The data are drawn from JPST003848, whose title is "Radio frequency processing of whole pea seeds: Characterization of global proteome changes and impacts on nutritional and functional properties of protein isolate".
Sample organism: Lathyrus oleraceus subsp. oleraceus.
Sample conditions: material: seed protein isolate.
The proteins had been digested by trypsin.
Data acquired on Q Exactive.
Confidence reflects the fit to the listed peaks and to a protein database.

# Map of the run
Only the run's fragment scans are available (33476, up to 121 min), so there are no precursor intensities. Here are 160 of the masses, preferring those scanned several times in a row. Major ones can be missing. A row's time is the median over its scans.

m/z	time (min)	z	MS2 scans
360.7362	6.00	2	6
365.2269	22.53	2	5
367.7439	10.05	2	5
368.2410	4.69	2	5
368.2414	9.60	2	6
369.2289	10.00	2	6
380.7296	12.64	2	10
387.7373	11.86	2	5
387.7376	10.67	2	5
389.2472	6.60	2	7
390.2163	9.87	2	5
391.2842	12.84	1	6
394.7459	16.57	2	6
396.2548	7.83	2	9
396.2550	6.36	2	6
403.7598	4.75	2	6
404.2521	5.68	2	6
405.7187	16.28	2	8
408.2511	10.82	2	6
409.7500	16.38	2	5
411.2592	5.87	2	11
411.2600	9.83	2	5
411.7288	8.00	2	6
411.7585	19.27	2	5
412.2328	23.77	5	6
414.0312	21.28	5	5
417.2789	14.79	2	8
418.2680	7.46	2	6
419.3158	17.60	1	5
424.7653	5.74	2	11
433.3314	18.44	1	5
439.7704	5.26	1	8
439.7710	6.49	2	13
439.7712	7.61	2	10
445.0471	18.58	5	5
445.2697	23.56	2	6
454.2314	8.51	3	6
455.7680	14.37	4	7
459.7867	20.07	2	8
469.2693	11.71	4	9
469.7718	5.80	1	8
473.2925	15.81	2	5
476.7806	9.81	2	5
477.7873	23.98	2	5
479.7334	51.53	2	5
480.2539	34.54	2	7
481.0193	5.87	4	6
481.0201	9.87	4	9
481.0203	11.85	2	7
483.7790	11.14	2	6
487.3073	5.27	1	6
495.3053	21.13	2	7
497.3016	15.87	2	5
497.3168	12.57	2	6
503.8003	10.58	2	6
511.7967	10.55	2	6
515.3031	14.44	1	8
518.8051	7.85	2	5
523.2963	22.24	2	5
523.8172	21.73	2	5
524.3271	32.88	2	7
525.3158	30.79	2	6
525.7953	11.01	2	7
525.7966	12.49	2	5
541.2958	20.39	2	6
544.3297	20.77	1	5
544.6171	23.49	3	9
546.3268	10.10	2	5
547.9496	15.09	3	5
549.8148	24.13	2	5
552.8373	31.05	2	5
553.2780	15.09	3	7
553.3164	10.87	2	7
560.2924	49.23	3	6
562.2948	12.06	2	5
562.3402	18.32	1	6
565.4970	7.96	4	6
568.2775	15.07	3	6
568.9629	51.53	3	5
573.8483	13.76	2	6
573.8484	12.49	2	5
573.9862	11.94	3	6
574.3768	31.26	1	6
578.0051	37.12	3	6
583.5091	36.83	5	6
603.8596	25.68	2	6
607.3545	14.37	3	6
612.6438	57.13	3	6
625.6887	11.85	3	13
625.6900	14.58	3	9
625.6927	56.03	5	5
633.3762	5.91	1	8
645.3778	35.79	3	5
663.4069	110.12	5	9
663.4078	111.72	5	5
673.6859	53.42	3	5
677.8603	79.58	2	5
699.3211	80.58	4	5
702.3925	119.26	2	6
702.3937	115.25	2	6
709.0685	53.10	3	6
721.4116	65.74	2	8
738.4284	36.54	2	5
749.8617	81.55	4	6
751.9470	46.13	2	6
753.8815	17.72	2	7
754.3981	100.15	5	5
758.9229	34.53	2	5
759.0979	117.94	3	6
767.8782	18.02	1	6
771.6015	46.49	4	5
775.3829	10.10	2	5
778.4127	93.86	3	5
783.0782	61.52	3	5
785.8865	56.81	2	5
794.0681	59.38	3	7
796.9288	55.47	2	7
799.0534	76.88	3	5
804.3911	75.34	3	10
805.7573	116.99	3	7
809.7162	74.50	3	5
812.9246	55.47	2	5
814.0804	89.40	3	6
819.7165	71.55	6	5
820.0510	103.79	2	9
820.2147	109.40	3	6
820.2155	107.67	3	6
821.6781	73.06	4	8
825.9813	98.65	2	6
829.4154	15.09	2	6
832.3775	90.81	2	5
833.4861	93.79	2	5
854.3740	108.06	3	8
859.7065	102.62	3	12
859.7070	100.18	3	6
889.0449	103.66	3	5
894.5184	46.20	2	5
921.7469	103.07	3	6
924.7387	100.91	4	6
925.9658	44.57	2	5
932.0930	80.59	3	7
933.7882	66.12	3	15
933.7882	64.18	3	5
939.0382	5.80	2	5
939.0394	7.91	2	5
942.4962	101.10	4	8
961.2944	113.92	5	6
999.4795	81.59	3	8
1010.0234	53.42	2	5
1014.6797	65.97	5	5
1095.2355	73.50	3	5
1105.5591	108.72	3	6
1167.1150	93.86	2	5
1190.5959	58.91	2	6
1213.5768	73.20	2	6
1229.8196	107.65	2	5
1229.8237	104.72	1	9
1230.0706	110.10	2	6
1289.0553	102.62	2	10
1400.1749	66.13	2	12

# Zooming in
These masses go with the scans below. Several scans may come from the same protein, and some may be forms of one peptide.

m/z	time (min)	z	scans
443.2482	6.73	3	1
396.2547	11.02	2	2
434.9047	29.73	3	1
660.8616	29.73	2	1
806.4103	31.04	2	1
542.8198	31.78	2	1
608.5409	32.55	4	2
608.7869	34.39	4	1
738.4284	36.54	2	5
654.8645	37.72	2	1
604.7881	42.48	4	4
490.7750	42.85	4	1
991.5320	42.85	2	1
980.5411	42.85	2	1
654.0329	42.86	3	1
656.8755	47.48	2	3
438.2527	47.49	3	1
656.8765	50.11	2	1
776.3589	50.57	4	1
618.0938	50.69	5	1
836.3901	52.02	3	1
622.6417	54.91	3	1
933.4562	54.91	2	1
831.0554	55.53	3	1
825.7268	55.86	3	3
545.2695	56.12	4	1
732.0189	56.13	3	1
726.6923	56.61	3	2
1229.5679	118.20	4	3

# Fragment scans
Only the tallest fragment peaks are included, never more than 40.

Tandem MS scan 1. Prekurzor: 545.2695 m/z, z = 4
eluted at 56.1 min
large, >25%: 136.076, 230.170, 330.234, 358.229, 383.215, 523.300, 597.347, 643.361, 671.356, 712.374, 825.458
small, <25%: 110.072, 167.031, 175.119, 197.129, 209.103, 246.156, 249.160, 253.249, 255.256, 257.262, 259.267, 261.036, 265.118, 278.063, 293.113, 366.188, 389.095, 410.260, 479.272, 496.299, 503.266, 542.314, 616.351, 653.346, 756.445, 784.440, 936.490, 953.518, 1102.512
Proposed sequence: [+229.1629]-QPSELYEC[+45.9877]QLDTIHAR, 90%
Peak labels: 110.072: Imm-H, 136.076: Imm-Y, 175.119: y1, 209.103: int(HA), 230.170: intact tag, 246.156: y2, 265.118: int(YE-CO), 278.063: int(C[+45.9877]Q), 293.113: int(YE), 330.234: a1, 358.229: b1, 366.188: y3-NH3, 383.215: y3, 479.272: y4-NH3, 496.299: y4, 542.314: b3, 597.347: y5, 643.361: a4, 653.346: b4-H2O, 671.356: b4, 712.374: y6, 756.445: a5, 784.440: b5, 825.458: y7, 936.490: y8-NH3, 953.518: y8, 1102.512: y9

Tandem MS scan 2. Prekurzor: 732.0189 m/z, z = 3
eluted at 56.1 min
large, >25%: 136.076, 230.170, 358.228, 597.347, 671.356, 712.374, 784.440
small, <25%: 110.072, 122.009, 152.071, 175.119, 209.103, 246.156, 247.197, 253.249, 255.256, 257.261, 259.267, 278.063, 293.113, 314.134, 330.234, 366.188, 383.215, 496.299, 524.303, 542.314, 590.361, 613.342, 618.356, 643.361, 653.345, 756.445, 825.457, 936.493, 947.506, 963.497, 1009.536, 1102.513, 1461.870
Proposed sequence: unidentified

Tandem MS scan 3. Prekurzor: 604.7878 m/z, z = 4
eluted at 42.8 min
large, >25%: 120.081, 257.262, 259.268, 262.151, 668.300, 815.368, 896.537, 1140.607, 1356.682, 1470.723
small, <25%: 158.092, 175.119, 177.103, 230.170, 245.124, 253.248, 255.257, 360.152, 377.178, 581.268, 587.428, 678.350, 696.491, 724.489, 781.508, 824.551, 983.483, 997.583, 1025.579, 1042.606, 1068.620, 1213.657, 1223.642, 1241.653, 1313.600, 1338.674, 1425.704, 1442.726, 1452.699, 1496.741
Proposed sequence: [+229.1629]-K[+229.1629]HGDEDTNN[+0.9840]MFSGFDSR, 80% / [+229.1629]-K[+229.1629]HGDEDTN[+0.9840]NMFSGFDSR, 15%
Peak labels for the leading candidate: 120.081: Imm-F, 158.092: y1-NH3, 175.119: y1, 230.170: intact tag, 245.124: y2-NH3, 262.151: y2, 360.152: y3-NH3, 377.178: y3, 581.268: y5, 587.428: b1, 668.300: y6, 678.350: b8++, 696.491: a2, 724.489: b2, 781.508: b3, 815.368: y7, 896.537: b4, 997.583: a5, 1025.579: b5, 1140.607: b6, 1213.657: a7, 1223.642: b7-H2O, 1241.653: b7, 1338.674: b8-NH3, 1442.726: a9, 1470.723: b9

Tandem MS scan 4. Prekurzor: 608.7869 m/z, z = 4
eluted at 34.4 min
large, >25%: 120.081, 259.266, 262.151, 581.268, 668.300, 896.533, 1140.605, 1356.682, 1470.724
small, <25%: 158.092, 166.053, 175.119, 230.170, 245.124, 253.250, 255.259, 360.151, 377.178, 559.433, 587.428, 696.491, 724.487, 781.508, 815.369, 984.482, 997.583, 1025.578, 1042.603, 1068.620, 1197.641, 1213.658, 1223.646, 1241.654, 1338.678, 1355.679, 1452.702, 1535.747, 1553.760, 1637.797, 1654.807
Proposed sequence: [+229.1629]-K[+229.1629]HGDEDTN[+0.9840]NM[+15.9949]FSGFDSR, 65% / [+229.1629]-K[+229.1629]HGDEDTNN[+0.9840]M[+15.9949]FSGFDSR, 30%
Peak labels for the leading candidate: 120.081: Imm-F, 158.092: y1-NH3, 175.119: y1, 230.170: intact tag, 245.124: y2-NH3, 262.151: y2, 360.151: y3-NH3, 377.178: y3, 559.433: a1, 581.268: y5, 587.428: b1, 668.300: y6, 696.491: a2, 724.487: b2, 781.508: b3, 815.369: y7, 896.533: b4, 997.583: a5, 1025.578: b5, 1140.605: b6, 1213.658: a7, 1223.646: b7-H2O, 1241.654: b7, 1338.678: b8-H2O, 1356.682: b8, 1452.702: b9-H2O, 1470.724: b9, 1553.760: b10-CH4SO

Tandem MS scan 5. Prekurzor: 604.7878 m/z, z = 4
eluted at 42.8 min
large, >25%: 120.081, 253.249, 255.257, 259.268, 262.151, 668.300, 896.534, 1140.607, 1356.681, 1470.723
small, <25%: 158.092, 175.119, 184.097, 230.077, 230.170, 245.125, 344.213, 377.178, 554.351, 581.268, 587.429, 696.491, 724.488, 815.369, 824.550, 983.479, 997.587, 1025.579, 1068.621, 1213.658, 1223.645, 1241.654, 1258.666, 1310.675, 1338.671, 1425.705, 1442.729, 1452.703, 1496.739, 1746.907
Proposed sequence: [+229.1629]-K[+229.1629]HGDEDTN[+0.9840]NMFSGFDSR, 65% / [+229.1629]-K[+229.1629]HGDEDTNN[+0.9840]MFSGFDSR, 30%
Peak labels for the leading candidate: 120.081: Imm-F, 158.092: y1-NH3, 175.119: y1, 230.077: int(N[+0.9840]N), 230.170: intact tag, 245.125: y2-NH3, 262.151: y2, 377.178: y3, 581.268: y5, 587.429: b1, 668.300: y6, 696.491: a2, 724.488: b2, 815.369: y7, 896.534: b4, 997.587: a5, 1025.579: b5, 1140.607: b6, 1213.658: a7, 1223.645: b7-H2O, 1241.654: b7, 1338.671: b8-H2O, 1356.681: b8, 1442.729: a9, 1452.703: b9-H2O, 1470.723: b9

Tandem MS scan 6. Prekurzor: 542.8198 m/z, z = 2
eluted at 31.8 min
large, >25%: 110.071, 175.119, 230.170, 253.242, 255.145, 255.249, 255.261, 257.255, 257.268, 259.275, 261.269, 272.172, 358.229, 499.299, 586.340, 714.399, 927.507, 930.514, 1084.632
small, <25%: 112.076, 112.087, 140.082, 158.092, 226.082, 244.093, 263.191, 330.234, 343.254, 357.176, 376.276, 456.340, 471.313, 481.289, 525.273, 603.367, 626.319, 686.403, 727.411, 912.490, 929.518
Proposed sequence: [+229.1629]-QLDQVPR, 99%
Peak labels: 112.087: Imm-R-NH3, 158.092: y1-NH3, 175.119: y1, 230.170: intact tag, 255.145: y2-NH3, 272.172: y2, 330.234: a1, 357.176: int(LDQ), 358.229: b1, 471.313: b2, 481.289: y4-H2O, 499.299: y4, 586.340: b3, 686.403: a4, 714.399: b4, 727.411: y6, 1084.632: precursor

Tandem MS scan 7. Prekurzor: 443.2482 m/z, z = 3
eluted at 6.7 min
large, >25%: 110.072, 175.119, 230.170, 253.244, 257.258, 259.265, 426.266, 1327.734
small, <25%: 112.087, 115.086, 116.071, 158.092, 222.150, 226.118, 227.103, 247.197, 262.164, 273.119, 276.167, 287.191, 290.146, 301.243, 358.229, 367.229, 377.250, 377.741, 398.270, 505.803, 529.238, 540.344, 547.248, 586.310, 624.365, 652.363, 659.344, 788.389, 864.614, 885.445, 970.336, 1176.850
Proposed sequence: [+229.1629]-GRPQ[+0.9840]LQQDR, 70% / [+229.1629]-GRPQLQQ[+0.9840]DR, 15% / [+229.1629]-GRPQLQ[+0.9840]QDR, 10%
Peak labels for the leading candidate: 112.087: Imm-R-NH3, 158.092: y1-NH3, 175.119: y1, 222.150: b2++, 230.170: intact tag, 262.164: b3-NH3++, 273.119: y2-NH3, 287.191: b1, 290.146: y2, 426.266: b2-NH3, 529.238: y4-NH3, 540.344: b3, 652.363: b4-NH3, 659.344: y5, 788.389: y6, 885.445: y7, 1327.734: precursor

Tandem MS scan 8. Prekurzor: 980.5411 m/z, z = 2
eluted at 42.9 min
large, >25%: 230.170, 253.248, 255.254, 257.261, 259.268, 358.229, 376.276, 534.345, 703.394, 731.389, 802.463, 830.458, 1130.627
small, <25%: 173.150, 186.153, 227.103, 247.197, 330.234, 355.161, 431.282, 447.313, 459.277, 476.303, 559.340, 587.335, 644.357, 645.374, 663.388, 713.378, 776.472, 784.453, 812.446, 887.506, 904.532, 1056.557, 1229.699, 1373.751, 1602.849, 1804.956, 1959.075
Proposed sequence: [+229.1629]-QTQGSVPEQLESAK[+229.1629], 99%
Peak labels: 227.103: int(PE), 230.170: intact tag, 330.234: a1, 355.161: int(PEQ), 358.229: b1, 376.276: y1, 431.282: a2, 447.313: y2, 459.277: b2, 534.345: y3, 559.340: a3, 587.335: b3, 644.357: b4, 645.374: y4-H2O, 663.388: y4, 703.394: a5, 713.378: b5-H2O, 731.389: b5, 776.472: y5, 802.463: a6, 812.446: b6-H2O, 830.458: b6, 887.506: y6-NH3, 904.532: y6, 1056.557: b8, 1130.627: y8, 1229.699: y9, 1373.751: y11, 1602.849: y13

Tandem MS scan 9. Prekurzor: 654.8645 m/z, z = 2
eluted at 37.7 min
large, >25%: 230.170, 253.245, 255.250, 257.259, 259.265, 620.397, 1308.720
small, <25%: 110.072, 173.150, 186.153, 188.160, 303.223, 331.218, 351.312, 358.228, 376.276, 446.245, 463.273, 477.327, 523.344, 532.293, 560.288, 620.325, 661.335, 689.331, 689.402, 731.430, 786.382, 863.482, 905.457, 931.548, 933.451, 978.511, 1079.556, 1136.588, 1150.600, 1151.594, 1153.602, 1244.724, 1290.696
Proposed sequence: [+229.1629]-TDNEPFK[+229.1629], 99%
Peak labels: 230.170: intact tag, 303.223: a1, 331.218: b1, 376.276: y1, 446.245: b2, 523.344: y2, 532.293: a3, 560.288: b3, 620.397: y3, 661.335: a4, 689.331: b4, 731.430: y4-H2O, 786.382: b5, 863.482: y5, 905.457: a6, 933.451: b6, 978.511: y6, 1308.720: precursor

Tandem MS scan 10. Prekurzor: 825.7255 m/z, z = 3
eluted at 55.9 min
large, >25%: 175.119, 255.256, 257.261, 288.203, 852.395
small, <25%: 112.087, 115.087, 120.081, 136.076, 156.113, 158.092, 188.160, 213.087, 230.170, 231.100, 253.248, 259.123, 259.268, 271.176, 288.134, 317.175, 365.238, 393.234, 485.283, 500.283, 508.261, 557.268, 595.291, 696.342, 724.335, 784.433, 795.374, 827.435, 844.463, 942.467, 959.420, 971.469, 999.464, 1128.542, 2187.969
Proposed sequence: [+229.1629]-YDSEAGFTETWDSTRPDLR, 99%
Peak labels: 112.087: Imm-R-NH3, 120.081: Imm-F, 136.076: Imm-Y, 158.092: y1-NH3, 175.119: y1, 213.087: int(PD), 230.170: intact tag, 231.100: int(TE), 271.176: y2-NH3, 288.134: int(TW), 288.203: y2, 365.238: a1, 393.234: b1, 500.283: y4, 508.261: b2, 595.291: b3, 696.342: a4, 724.335: b4, 795.374: b5, 827.435: y7-NH3, 844.463: y7, 852.395: b6, 942.467: y8-NH3, 971.469: a7, 999.464: b7, 1128.542: y9-NH3, 2187.969: b17

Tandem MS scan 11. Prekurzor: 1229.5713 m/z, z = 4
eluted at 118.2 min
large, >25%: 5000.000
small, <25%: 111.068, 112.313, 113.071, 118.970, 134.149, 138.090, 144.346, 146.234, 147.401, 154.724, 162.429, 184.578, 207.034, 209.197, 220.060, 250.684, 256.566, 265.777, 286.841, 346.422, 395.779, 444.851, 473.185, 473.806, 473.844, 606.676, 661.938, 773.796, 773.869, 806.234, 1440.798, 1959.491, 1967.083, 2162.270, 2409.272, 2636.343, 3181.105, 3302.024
Proposed sequence: none found

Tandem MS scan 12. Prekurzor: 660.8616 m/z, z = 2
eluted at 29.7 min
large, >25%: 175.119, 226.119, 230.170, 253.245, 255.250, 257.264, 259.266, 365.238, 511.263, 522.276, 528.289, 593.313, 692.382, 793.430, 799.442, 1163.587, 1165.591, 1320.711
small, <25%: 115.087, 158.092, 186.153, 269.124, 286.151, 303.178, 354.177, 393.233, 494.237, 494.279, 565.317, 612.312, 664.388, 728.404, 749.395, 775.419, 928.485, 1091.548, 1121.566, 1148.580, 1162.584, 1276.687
Proposed sequence: [+229.1629]-YEAVTPQQR, 99%
Peak labels: 158.092: y1-NH3, 175.119: y1, 226.119: int(PQ), 230.170: intact tag, 286.151: y2-NH3, 303.178: y2, 354.177: int(PQQ), 365.238: a1, 393.233: b1, 494.279: a2, 511.263: y4-NH3, 522.276: b2, 528.289: y4, 565.317: a3, 593.313: b3, 612.312: y5-NH3, 664.388: a4, 692.382: b4, 728.404: y6, 775.419: b5-H2O, 793.430: b5, 799.442: y7, 928.485: y8, 1320.711: precursor

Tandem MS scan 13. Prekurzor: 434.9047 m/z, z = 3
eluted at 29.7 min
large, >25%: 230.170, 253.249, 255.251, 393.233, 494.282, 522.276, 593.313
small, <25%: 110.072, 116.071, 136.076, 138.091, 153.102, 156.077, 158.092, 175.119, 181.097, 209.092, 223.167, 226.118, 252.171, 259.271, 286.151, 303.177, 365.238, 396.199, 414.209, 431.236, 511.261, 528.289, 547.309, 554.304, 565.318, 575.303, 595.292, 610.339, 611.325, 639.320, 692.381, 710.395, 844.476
Against scan 12, the neutral mass is about 18.02 Da lighter. Shared peaks include that scan's b1, b2, b3, b4, y1, y2 and y4. Shifted by that mass: scan 12's y6 to 710.395.
Proposed sequence: [+229.1629]-YEAVT[-18.0106]PQQR, 90%
Peak labels: 136.076: Imm-Y, 153.102: int(T[-18.0106]P-CO), 158.092: y1-NH3, 175.119: y1, 181.097: int(T[-18.0106]P), 226.118: int(PQ), 230.170: intact tag, 286.151: y2-NH3, 303.177: y2, 365.238: a1, 393.233: b1, 414.209: y3-NH3, 431.236: y3, 494.282: a2, 511.261: y4-NH3, 522.276: b2, 528.289: y4, 565.318: a3, 575.303: b3-H2O, 593.313: b3, 611.325: y5, 692.381: b4, 710.395: y6

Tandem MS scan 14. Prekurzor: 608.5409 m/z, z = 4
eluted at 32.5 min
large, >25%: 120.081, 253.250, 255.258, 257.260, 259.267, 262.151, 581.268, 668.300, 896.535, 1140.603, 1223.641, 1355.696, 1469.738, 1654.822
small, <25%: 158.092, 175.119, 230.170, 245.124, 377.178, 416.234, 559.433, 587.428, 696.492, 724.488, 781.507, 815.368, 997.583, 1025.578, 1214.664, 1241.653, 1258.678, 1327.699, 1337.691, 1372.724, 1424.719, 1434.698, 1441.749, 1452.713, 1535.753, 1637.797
Proposed sequence: [+229.1629]-K[+229.1629]HGDEDTNNM[+15.9949]FSGFDSR, 99%
Peak labels: 120.081: Imm-F, 158.092: y1-NH3, 175.119: y1, 230.170: intact tag, 245.124: y2-NH3, 262.151: y2, 377.178: y3, 559.433: a1, 581.268: y5, 587.428: b1, 668.300: y6, 696.492: a2, 724.488: b2, 781.507: b3, 815.368: y7, 896.535: b4, 997.583: a5, 1025.578: b5, 1140.603: b6, 1223.641: b7-H2O, 1241.653: b7, 1327.699: a8, 1337.691: b8-H2O, 1355.696: b8, 1441.749: a9, 1452.713: b9-NH3, 1469.738: b9

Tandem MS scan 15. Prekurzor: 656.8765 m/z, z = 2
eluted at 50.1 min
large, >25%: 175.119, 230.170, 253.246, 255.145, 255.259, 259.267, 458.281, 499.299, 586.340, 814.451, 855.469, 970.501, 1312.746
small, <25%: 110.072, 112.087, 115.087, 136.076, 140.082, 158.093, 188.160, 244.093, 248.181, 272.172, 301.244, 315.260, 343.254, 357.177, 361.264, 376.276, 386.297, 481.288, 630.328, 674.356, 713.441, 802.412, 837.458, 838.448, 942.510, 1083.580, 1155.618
Against scan 6, the neutral mass is about 228.11 Da heavier. Shared peaks include that scan's y1, y2 and y4. Moved by the same mass: scan 6's b1 to 586.340 (b3 here), b3 to 814.451 (b5 here), b4 to 942.510 (b6 here).
Proposed sequence: [+229.1629]-LN[+0.9840]QLDQVPR, 99%
Peak labels: 112.087: Imm-R-NH3, 158.093: y1-NH3, 175.119: y1, 230.170: intact tag, 244.093: int(N[+0.9840]Q), 255.145: y2-NH3, 272.172: y2, 315.260: a1, 343.254: b1, 357.177: int(N[+0.9840]QL), 458.281: b2, 481.288: y4-H2O, 499.299: y4, 586.340: b3, 814.451: b5, 837.458: y7-H2O, 838.448: y7-NH3, 855.469: y7, 942.510: b6, 970.501: y8, 1312.746: precursor

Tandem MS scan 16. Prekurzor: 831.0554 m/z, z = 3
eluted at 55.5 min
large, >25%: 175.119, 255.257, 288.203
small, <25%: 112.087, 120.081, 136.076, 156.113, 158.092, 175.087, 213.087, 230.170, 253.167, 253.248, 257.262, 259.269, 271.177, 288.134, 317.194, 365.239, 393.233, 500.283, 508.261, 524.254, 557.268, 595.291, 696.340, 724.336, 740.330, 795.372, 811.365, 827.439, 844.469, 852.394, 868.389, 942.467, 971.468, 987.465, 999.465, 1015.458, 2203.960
Against scan 10, the neutral mass is about 15.99 Da heavier. The peaks in common include scan 10's b4, b5, b6, b7, y1, y2, y4 and y7. Shifted by that mass: scan 10's b17 to 2203.960.
Proposed sequence: [+229.1629]-YDSEAGFTETW[+15.9949]DSTRPDLR, 70%
Peak labels: 112.087: Imm-R-NH3, 120.081: Imm-F, 136.076: Imm-Y, 158.092: y1-NH3, 175.119: y1, 213.087: int(PD), 230.170: intact tag, 271.177: y2-NH3, 288.203: y2, 365.239: a1, 393.233: b1, 500.283: y4, 508.261: b2, 595.291: b3, 696.340: a4, 724.336: b4, 795.372: b5, 827.439: y7-NH3, 844.469: y7, 852.394: b6, 942.467: y8-NH3, 971.468: a7, 999.465: b7, 2203.960: b17

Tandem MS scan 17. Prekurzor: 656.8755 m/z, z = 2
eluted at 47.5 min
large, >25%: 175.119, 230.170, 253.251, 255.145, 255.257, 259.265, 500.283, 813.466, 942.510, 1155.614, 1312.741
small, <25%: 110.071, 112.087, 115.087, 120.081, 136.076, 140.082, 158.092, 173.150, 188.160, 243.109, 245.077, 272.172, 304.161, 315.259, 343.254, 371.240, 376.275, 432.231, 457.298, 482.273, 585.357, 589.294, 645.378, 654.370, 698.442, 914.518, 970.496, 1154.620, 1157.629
The same precursor as scan 15, but 3 min earlier. A modification may sit on another residue here, which would move the fragments between the two sites. Shared peaks include scan 15's b1, b6, y1, y2 and y8.
Proposed sequence: [+229.1629]-LNQLDQ[+0.9840]VPR, 99%
Peak labels: 112.087: Imm-R-NH3, 158.092: y1-NH3, 175.119: y1, 230.170: intact tag, 255.145: y2-NH3, 272.172: y2, 315.259: a1, 343.254: b1, 371.240: y3, 457.298: b2, 482.273: y4-H2O, 500.283: y4, 585.357: b3, 698.442: b4, 813.466: b5, 914.518: a6, 942.510: b6, 970.496: y8, 1312.741: precursor

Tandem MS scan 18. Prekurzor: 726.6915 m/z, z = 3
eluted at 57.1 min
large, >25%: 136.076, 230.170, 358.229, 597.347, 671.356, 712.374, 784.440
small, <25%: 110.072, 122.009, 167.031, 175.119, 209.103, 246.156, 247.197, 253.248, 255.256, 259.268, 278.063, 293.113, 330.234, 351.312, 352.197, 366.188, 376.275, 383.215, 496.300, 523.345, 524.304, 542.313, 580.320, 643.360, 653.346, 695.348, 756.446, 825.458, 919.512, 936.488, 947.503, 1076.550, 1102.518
The same neutral mass as scan 1, in a different charge state. The peaks in common include that scan's y1, y2, y3, y4, y5, y6, y7 and y9.
Proposed sequence: [+229.1629]-QPSELYEC[+45.9877]QLDTIHAR, 90%
Peak labels: 110.072: Imm-H, 136.076: Imm-Y, 175.119: y1, 209.103: int(HA), 230.170: intact tag, 246.156: y2, 278.063: int(C[+45.9877]Q), 293.113: int(YE), 330.234: a1, 352.197: int(TIH), 358.229: b1, 366.188: y3-NH3, 383.215: y3, 496.300: y4, 524.304: b3-H2O, 542.313: b3, 580.320: y5-NH3, 597.347: y5, 643.360: a4, 653.346: b4-H2O, 671.356: b4, 695.348: y6-NH3, 712.374: y6, 756.446: a5, 784.440: b5, 825.458: y7, 919.512: a6, 936.488: y8-NH3, 947.503: b6, 1076.550: b7, 1102.518: y9

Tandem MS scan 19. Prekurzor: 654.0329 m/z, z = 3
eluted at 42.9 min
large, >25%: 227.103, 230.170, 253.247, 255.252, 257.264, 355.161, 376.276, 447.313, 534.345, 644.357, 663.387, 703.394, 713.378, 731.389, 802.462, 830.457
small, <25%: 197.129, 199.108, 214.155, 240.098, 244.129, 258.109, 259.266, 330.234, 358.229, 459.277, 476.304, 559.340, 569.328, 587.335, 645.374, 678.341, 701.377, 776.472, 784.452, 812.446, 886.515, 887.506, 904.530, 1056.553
Same neutral mass as scan 8, at another charge and at about the same time. The peaks in common include scan 8's b6, b8, y1, y2, y3, y4, y5 and y6.
Proposed sequence: [+229.1629]-QTQGSVPEQLESAK[+229.1629], 99%
Peak labels: 197.129: int(VP), 199.108: int(PE-CO), 227.103: int(PE), 230.170: intact tag, 240.098: int(EQ-H2O), 244.129: int(GSV), 258.109: int(EQ), 330.234: a1, 355.161: int(PEQ), 358.229: b1, 376.276: y1, 447.313: y2, 459.277: b2, 534.345: y3, 559.340: a3, 569.328: b3-H2O, 587.335: b3, 644.357: b4, 645.374: y4-H2O, 663.387: y4, 703.394: a5, 713.378: b5-H2O, 731.389: b5, 776.472: y5, 802.462: a6, 812.446: b6-H2O, 830.457: b6, 886.515: y6-H2O, 887.506: y6-NH3, 904.530: y6, 1056.553: b8

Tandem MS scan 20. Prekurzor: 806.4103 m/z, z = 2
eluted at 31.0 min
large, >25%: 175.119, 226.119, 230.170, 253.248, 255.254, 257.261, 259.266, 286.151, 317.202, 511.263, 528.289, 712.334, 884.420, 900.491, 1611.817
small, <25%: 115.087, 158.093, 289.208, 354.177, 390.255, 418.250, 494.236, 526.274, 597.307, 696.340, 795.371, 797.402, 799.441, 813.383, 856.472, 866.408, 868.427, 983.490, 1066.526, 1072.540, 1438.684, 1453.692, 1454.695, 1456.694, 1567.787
Proposed sequence: no confident match

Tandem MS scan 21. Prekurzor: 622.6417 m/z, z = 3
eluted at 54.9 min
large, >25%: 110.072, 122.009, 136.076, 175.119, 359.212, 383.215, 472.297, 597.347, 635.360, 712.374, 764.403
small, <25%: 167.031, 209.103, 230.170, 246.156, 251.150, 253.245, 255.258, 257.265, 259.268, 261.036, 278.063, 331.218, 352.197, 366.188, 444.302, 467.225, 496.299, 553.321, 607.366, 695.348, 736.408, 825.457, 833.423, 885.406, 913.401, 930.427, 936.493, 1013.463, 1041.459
Relative to scan 1, the neutral mass is about 312.15 Da lighter. Recurring here: that scan's y1, y2, y3, y4, y5, y6 and y7. Shifted by that mass: scan 1's b4 to 359.212 (b1 here), b5 to 472.297 (b2 here).
Proposed sequence: [+229.1629]-ELYEC[+45.9877]QLDTIHAR, 90%
Peak labels: 110.072: Imm-H, 136.076: Imm-Y, 175.119: y1, 209.103: int(HA), 230.170: intact tag, 246.156: y2, 251.150: int(IH), 278.063: int(C[+45.9877]Q), 331.218: a1, 352.197: int(TIH), 359.212: b1, 366.188: y3-NH3, 383.215: y3, 444.302: a2, 467.225: int(DTIH), 472.297: b2, 496.299: y4, 597.347: y5, 607.366: a3, 635.360: b3, 695.348: y6-NH3, 712.374: y6, 736.408: a4, 764.403: b4, 825.457: y7, 885.406: a5, 913.401: b5, 936.493: y8-NH3, 1013.463: a6, 1041.459: b6

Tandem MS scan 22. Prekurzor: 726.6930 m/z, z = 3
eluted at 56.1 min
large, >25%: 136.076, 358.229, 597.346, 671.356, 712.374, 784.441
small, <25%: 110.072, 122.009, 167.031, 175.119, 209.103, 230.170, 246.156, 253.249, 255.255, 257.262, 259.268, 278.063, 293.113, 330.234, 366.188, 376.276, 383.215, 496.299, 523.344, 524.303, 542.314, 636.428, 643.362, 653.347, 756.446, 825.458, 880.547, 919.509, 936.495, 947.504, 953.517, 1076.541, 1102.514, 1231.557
Same precursor as scan 18. Recurring here: scan 18's y1, y2, y3, y4, y5, y6, y7 and y9.
Proposed sequence: [+229.1629]-QPSELYEC[+45.9877]QLDTIHAR, 90%
Peak labels: 110.072: Imm-H, 136.076: Imm-Y, 175.119: y1, 209.103: int(HA), 230.170: intact tag, 246.156: y2, 278.063: int(C[+45.9877]Q), 293.113: int(YE), 330.234: a1, 358.229: b1, 366.188: y3-NH3, 383.215: y3, 496.299: y4, 524.303: b3-H2O, 542.314: b3, 597.346: y5, 643.362: a4, 653.347: b4-H2O, 671.356: b4, 712.374: y6, 756.446: a5, 784.441: b5, 825.458: y7, 919.509: a6, 936.495: y8-NH3, 947.504: b6, 953.517: y8, 1076.541: b7, 1102.514: y9, 1231.557: y10

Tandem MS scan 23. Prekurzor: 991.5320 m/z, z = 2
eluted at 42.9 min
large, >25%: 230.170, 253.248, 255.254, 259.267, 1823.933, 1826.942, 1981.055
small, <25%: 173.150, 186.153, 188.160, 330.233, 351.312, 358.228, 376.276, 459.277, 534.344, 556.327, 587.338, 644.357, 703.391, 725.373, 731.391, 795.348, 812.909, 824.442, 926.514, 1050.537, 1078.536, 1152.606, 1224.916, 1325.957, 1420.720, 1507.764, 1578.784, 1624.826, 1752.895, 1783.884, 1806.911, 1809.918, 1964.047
Against scan 19, this peptide measures about 21.97 Da heavier. Shared peaks include that scan's b1, b2, b3, b4, b5, y1 and y3. Shifted by that mass: scan 19's b8 to 1078.536.
Proposed sequence: [+229.1629]-QTQGSVPEQLESAK[+229.1629], carrying a sodium ion in place of a proton (+21.982 Da) at an undetermined site, 90%
Peak labels: 230.170: intact tag, 330.233: a1, 358.228: b1, 376.276: y1, 459.277: b2, 534.344: y3, 587.338: b3, 644.357: b4, 703.391: a5, 731.391: b5, 1050.537: a8, 1078.536: b8, 1152.606: y8, 1624.826: y13

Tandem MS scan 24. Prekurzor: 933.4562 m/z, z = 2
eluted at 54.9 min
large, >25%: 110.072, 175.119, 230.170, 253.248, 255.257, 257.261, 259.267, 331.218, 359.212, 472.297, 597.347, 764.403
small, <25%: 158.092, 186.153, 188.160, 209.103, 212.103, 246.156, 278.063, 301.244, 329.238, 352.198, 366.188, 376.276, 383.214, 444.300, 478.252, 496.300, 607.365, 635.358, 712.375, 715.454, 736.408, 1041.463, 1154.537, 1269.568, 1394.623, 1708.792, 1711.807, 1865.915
Same neutral mass as scan 21, at another charge and at about the same time. The peaks in common include that scan's b4, b6, y1, y2, y3, y4, y5 and y6.
Proposed sequence: [+229.1629]-ELYEC[+45.9877]QLDTIHAR, 90%
Peak labels: 110.072: Imm-H, 158.092: y1-NH3, 175.119: y1, 209.103: int(HA), 230.170: intact tag, 246.156: y2, 278.063: int(C[+45.9877]Q), 331.218: a1, 352.198: int(TIH), 359.212: b1, 366.188: y3-NH3, 383.214: y3, 444.300: a2, 472.297: b2, 496.300: y4, 597.347: y5, 607.365: a3, 635.358: b3, 712.375: y6, 736.408: a4, 764.403: b4, 1041.463: b6, 1154.537: b7, 1269.568: b8, 1394.623: y11, 1865.915: precursor

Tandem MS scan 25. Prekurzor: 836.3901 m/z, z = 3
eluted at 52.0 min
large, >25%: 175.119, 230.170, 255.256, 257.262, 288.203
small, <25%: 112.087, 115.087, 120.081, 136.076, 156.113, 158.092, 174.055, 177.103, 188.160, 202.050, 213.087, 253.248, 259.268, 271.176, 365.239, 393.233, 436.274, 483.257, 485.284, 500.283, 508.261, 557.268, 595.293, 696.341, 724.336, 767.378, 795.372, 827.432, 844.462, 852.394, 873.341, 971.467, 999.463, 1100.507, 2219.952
Relative to scan 10, the neutral mass is about 31.99 Da heavier. Recurring here: that scan's b4, b5, b6, b7, y1, y2, y4 and y7. Moved by the same mass: scan 10's b17 to 2219.952.
Proposed sequence: [+229.1629]-YDSEAGFTETW[+31.9898]DSTRPDLR, 85%
Peak labels: 112.087: Imm-R-NH3, 120.081: Imm-F, 136.076: Imm-Y, 158.092: y1-NH3, 175.119: y1, 213.087: int(PD), 230.170: intact tag, 271.176: y2-NH3, 288.203: y2, 365.239: a1, 393.233: b1, 483.257: y4-NH3, 500.283: y4, 508.261: b2, 595.293: b3, 696.341: a4, 724.336: b4, 767.378: a5, 795.372: b5, 827.432: y7-NH3, 844.462: y7, 852.394: b6, 971.467: a7, 999.463: b7, 1100.507: b8, 2219.952: b17

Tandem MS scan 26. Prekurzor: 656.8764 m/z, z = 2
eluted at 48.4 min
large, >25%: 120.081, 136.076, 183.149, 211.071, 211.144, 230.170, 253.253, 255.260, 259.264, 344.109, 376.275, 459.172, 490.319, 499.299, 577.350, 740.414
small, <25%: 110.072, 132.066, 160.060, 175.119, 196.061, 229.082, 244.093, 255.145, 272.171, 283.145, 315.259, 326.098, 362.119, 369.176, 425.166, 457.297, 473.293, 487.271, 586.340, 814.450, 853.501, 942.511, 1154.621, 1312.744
The same precursor as scan 15, but 2 min earlier. A modification may sit on another residue here, which would move the fragments between the two sites. The peaks in common include scan 15's b3, b5, b6, y1, y2 and y4.
Proposed sequence: [+229.1629]-LNQ[+0.9840]LDQVPR, 85%
Peak labels: 175.119: y1, 230.170: intact tag, 255.145: y2-NH3, 272.171: y2, 315.259: a1, 457.297: b2, 499.299: y4, 586.340: b3, 814.450: b5, 942.511: b6, 1312.744: precursor

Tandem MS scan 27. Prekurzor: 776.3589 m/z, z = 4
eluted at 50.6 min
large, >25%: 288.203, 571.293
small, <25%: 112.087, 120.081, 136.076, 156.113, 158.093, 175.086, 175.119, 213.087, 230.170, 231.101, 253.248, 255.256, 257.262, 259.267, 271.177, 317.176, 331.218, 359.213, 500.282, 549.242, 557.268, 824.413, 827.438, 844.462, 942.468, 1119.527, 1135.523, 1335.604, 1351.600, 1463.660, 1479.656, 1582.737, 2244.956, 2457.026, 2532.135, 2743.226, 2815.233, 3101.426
Proposed sequence: [+229.1629]-EPDNRYDSEAGFTETW[+15.9949]DSTRPDLR, 35%
Peak labels: 112.087: Imm-R-NH3, 120.081: Imm-F, 136.076: Imm-Y, 158.093: y1-NH3, 175.119: y1, 213.087: int(PD), 230.170: intact tag, 271.177: y2-NH3, 288.203: y2, 331.218: a1, 359.213: b1, 500.282: y4, 549.242: int(DNRY), 571.293: b3, 824.413: b5-NH3, 827.438: y7-NH3, 844.462: y7, 942.468: y8-NH3, 1119.527: b7, 1335.604: b9, 1463.660: b11, 2244.956: y19-NH3, 2532.135: y21, 2815.233: b22

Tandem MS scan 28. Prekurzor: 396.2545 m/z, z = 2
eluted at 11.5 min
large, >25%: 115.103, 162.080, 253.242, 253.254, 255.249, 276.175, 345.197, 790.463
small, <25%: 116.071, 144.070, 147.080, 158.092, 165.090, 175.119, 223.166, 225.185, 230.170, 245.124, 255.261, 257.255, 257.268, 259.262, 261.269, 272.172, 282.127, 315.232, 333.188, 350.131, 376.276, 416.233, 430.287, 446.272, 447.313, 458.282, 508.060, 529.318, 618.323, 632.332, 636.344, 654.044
Proposed sequence: no peptide assigned

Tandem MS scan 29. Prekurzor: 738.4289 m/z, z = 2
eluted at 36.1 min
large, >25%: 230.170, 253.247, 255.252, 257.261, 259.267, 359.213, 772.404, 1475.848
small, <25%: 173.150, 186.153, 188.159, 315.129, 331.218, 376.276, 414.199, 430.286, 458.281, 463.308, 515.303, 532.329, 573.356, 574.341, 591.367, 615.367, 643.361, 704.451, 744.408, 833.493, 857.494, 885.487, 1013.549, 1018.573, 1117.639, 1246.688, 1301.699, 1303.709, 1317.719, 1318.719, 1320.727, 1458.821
Proposed sequence: [+229.1629]-EVGQEIQSK[+229.1629], 99%
Peak labels: 230.170: intact tag, 315.129: int(GQE), 331.218: a1, 359.213: b1, 376.276: y1, 414.199: int(VGQE), 430.286: a2, 458.281: b2, 463.308: y2, 515.303: b3, 573.356: y3-H2O, 574.341: y3-NH3, 591.367: y3, 615.367: a4, 643.361: b4, 704.451: y4, 744.408: a5, 772.404: b5, 833.493: y5, 857.494: a6, 885.487: b6, 1013.549: b7, 1018.573: y7, 1117.639: y8, 1475.848: precursor

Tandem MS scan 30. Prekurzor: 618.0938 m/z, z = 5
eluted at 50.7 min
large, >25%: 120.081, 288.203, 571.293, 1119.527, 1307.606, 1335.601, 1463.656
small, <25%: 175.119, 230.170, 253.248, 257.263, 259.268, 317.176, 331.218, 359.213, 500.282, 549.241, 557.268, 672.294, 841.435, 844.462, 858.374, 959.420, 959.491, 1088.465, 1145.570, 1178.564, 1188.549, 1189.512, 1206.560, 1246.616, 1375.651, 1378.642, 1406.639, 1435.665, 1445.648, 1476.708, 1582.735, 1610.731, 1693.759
Compared with scan 10, the neutral mass is about 611.28 Da heavier. Recurring here: that scan's y1, y2, y4 and y7. Moved by the same mass: scan 10's b2 to 1119.527 (b7 here), b3 to 1206.560 (b8 here), b4 to 1335.601 (b9 here), b5 to 1406.639 (b10 here), b6 to 1463.656 (b11 here).
Proposed sequence: [+229.1629]-EPDNRYDSEAGFTETWDSTRPDLR, 99%
Peak labels: 120.081: Imm-F, 175.119: y1, 230.170: intact tag, 288.203: y2, 331.218: a1, 359.213: b1, 500.282: y4, 549.241: int(DNRY), 571.293: b3, 841.435: b5, 844.462: y7, 959.491: y8, 1119.527: b7, 1145.570: y9, 1178.564: a8, 1188.549: b8-H2O, 1206.560: b8, 1246.616: y10, 1307.606: a9, 1335.601: b9, 1375.651: y11, 1378.642: a10, 1406.639: b10, 1435.665: a11, 1445.648: b11-H2O, 1463.656: b11, 1476.708: y12, 1582.735: a12, 1610.731: b12, 1693.759: b13-H2O

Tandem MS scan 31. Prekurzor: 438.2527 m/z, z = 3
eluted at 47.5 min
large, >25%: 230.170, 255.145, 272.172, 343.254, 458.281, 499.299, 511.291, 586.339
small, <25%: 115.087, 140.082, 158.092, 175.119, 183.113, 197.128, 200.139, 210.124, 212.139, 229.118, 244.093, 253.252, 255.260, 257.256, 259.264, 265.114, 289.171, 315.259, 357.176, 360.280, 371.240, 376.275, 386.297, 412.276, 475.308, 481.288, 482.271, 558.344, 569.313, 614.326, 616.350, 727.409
The same neutral mass as scan 17, at another charge and at about the same time. A modification may sit on another residue here, which would move the fragments between the two sites. Shared peaks include that scan's b1, y1, y2 and y3.
Proposed sequence: [+229.1629]-LN[+0.9840]QLDQVPR, 98%
Peak labels: 158.092: y1-NH3, 175.119: y1, 197.128: int(VP), 229.118: int(LD), 230.170: intact tag, 244.093: int(N[+0.9840]Q), 255.145: y2-NH3, 272.172: y2, 315.259: a1, 343.254: b1, 357.176: int(N[+0.9840]QL), 371.240: y3, 458.281: b2, 481.288: y4-H2O, 482.271: y4-NH3, 499.299: y4, 558.344: a3, 569.313: b3-NH3, 586.339: b3, 614.326: y5, 727.409: y6

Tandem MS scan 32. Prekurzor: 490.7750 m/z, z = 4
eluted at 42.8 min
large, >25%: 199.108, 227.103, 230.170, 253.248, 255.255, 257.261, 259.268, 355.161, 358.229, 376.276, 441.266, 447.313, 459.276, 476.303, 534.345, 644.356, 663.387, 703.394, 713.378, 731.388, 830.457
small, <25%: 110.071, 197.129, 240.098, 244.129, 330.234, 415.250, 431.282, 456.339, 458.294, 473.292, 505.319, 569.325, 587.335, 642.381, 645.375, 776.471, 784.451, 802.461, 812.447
Same neutral mass as scan 8, in a different charge state and at about the same time. Shared peaks include scan 8's b4, b5, b6, y1, y2, y3, y4 and y5.
Proposed sequence: [+229.1629]-QTQGSVPEQLESAK[+229.1629], 99%
Peak labels: 197.129: int(VP), 199.108: int(PE-CO), 227.103: int(PE), 230.170: intact tag, 244.129: int(GSV), 330.234: a1, 355.161: int(PEQ), 358.229: b1, 376.276: y1, 431.282: a2, 441.266: b2-H2O, 447.313: y2, 459.276: b2, 534.345: y3, 569.325: b3-H2O, 587.335: b3, 644.356: b4, 645.375: y4-H2O, 663.387: y4, 703.394: a5, 713.378: b5-H2O, 731.388: b5, 776.471: y5, 802.461: a6, 812.447: b6-H2O, 830.457: b6

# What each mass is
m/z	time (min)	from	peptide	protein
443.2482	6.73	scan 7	[+229.1629]-GRPQ[+0.9840]LQQDR (site uncertain)	Cupin type-1 domain-containing protein (A0A9D4XTC5)
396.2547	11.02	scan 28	unlabelled	-
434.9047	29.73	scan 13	[+229.1629]-YEAVT[-18.0106]PQQR	Oleosin (A0A9D4Y0S6)
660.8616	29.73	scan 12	[+229.1629]-YEAVTPQQR	Oleosin (A0A9D4Y0S6)
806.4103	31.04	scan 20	unlabelled	-
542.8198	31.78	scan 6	[+229.1629]-QLDQVPR	Cupin type-1 domain-containing protein (A0A9D4XTC5)
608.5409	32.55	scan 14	[+229.1629]-K[+229.1629]HGDEDTNNM[+15.9949]FSGFDSR	Cupin type-1 domain-containing protein (A0A9D4XTC5)
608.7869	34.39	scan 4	[+229.1629]-K[+229.1629]HGDEDTN[+0.9840]NM[+15.9949]FSGFDSR (site uncertain)	Cupin type-1 domain-containing protein (A0A9D4XTC5)
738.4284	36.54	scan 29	[+229.1629]-EVGQEIQSK[+229.1629]	Oleosin (A0A9D4Y0S6)
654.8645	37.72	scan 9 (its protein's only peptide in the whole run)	[+229.1629]-TDNEPFK[+229.1629]	Beta-galactosidase (A0A9D4VVH3) (rests on one peptide)
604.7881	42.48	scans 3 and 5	[+229.1629]-K[+229.1629]HGDEDTNN[+0.9840]MFSGFDSR (site uncertain)	Cupin type-1 domain-containing protein (A0A9D4XTC5)
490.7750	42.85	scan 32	[+229.1629]-QTQGSVPEQLESAK[+229.1629]	Oleosin (A0A9D4Y0S6)
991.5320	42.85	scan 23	[+229.1629]-QTQGSVPEQLESAK[+229.1629] + a sodium ion in place of a proton (+21.982 Da) (site open)	Oleosin (A0A9D4Y0S6)
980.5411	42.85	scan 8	[+229.1629]-QTQGSVPEQLESAK[+229.1629]	Oleosin (A0A9D4Y0S6)
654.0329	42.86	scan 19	[+229.1629]-QTQGSVPEQLESAK[+229.1629]	Oleosin (A0A9D4Y0S6)
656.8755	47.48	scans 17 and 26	[+229.1629]-LNQLDQ[+0.9840]VPR	Cupin type-1 domain-containing protein (A0A9D4XTC5)
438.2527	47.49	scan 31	[+229.1629]-LN[+0.9840]QLDQVPR	Cupin type-1 domain-containing protein (A0A9D4XTC5)
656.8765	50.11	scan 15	[+229.1629]-LN[+0.9840]QLDQVPR	Cupin type-1 domain-containing protein (A0A9D4XTC5)
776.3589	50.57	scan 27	[+229.1629]-EPDNRYDSEAGFTETW[+15.9949]DSTRPDLR (only a guess)	Cupin type-1 domain-containing protein (A0A9D4XTC5), if the peptide is right
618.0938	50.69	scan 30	[+229.1629]-EPDNRYDSEAGFTETWDSTRPDLR	Cupin type-1 domain-containing protein (A0A9D4XTC5)
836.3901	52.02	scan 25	[+229.1629]-YDSEAGFTETW[+31.9898]DSTRPDLR	Cupin type-1 domain-containing protein (A0A9D4XTC5)
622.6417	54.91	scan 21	[+229.1629]-ELYEC[+45.9877]QLDTIHAR	Cupin type-1 domain-containing protein (A0A9D4XTC5)
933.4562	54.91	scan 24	[+229.1629]-ELYEC[+45.9877]QLDTIHAR	Cupin type-1 domain-containing protein (A0A9D4XTC5)
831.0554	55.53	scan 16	[+229.1629]-YDSEAGFTETW[+15.9949]DSTRPDLR (uncertain)	Cupin type-1 domain-containing protein (A0A9D4XTC5), if the peptide is right
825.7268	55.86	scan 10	[+229.1629]-YDSEAGFTETWDSTRPDLR	Cupin type-1 domain-containing protein (A0A9D4XTC5)
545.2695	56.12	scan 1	[+229.1629]-QPSELYEC[+45.9877]QLDTIHAR	Cupin type-1 domain-containing protein (A0A9D4XTC5)
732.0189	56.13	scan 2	unlabelled	-
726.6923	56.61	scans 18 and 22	[+229.1629]-QPSELYEC[+45.9877]QLDTIHAR	Cupin type-1 domain-containing protein (A0A9D4XTC5)
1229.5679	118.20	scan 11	unlabelled	-

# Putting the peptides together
- Scans 1, 3, 4, 5, 6, 7, 10, 14, 15, 17, 18, 21, 22, 24, 25, 26, 30 and 31: 8 peptides of Cupin type-1 domain-containing protein (KIW84_032049, A0A9D4XTC5). These scans cover residues 30-69, 126-134, 177-185 and 205-221 of its 566 residues. Scans 16 and 27 may belong here too.
- Scans 8, 12, 13, 19, 23, 29 and 32: 3 peptides of Oleosin (KIW84_035287, A0A9D4Y0S6). These scans cover residues 30-38, 145-158 and 181-189 of its 201 residues.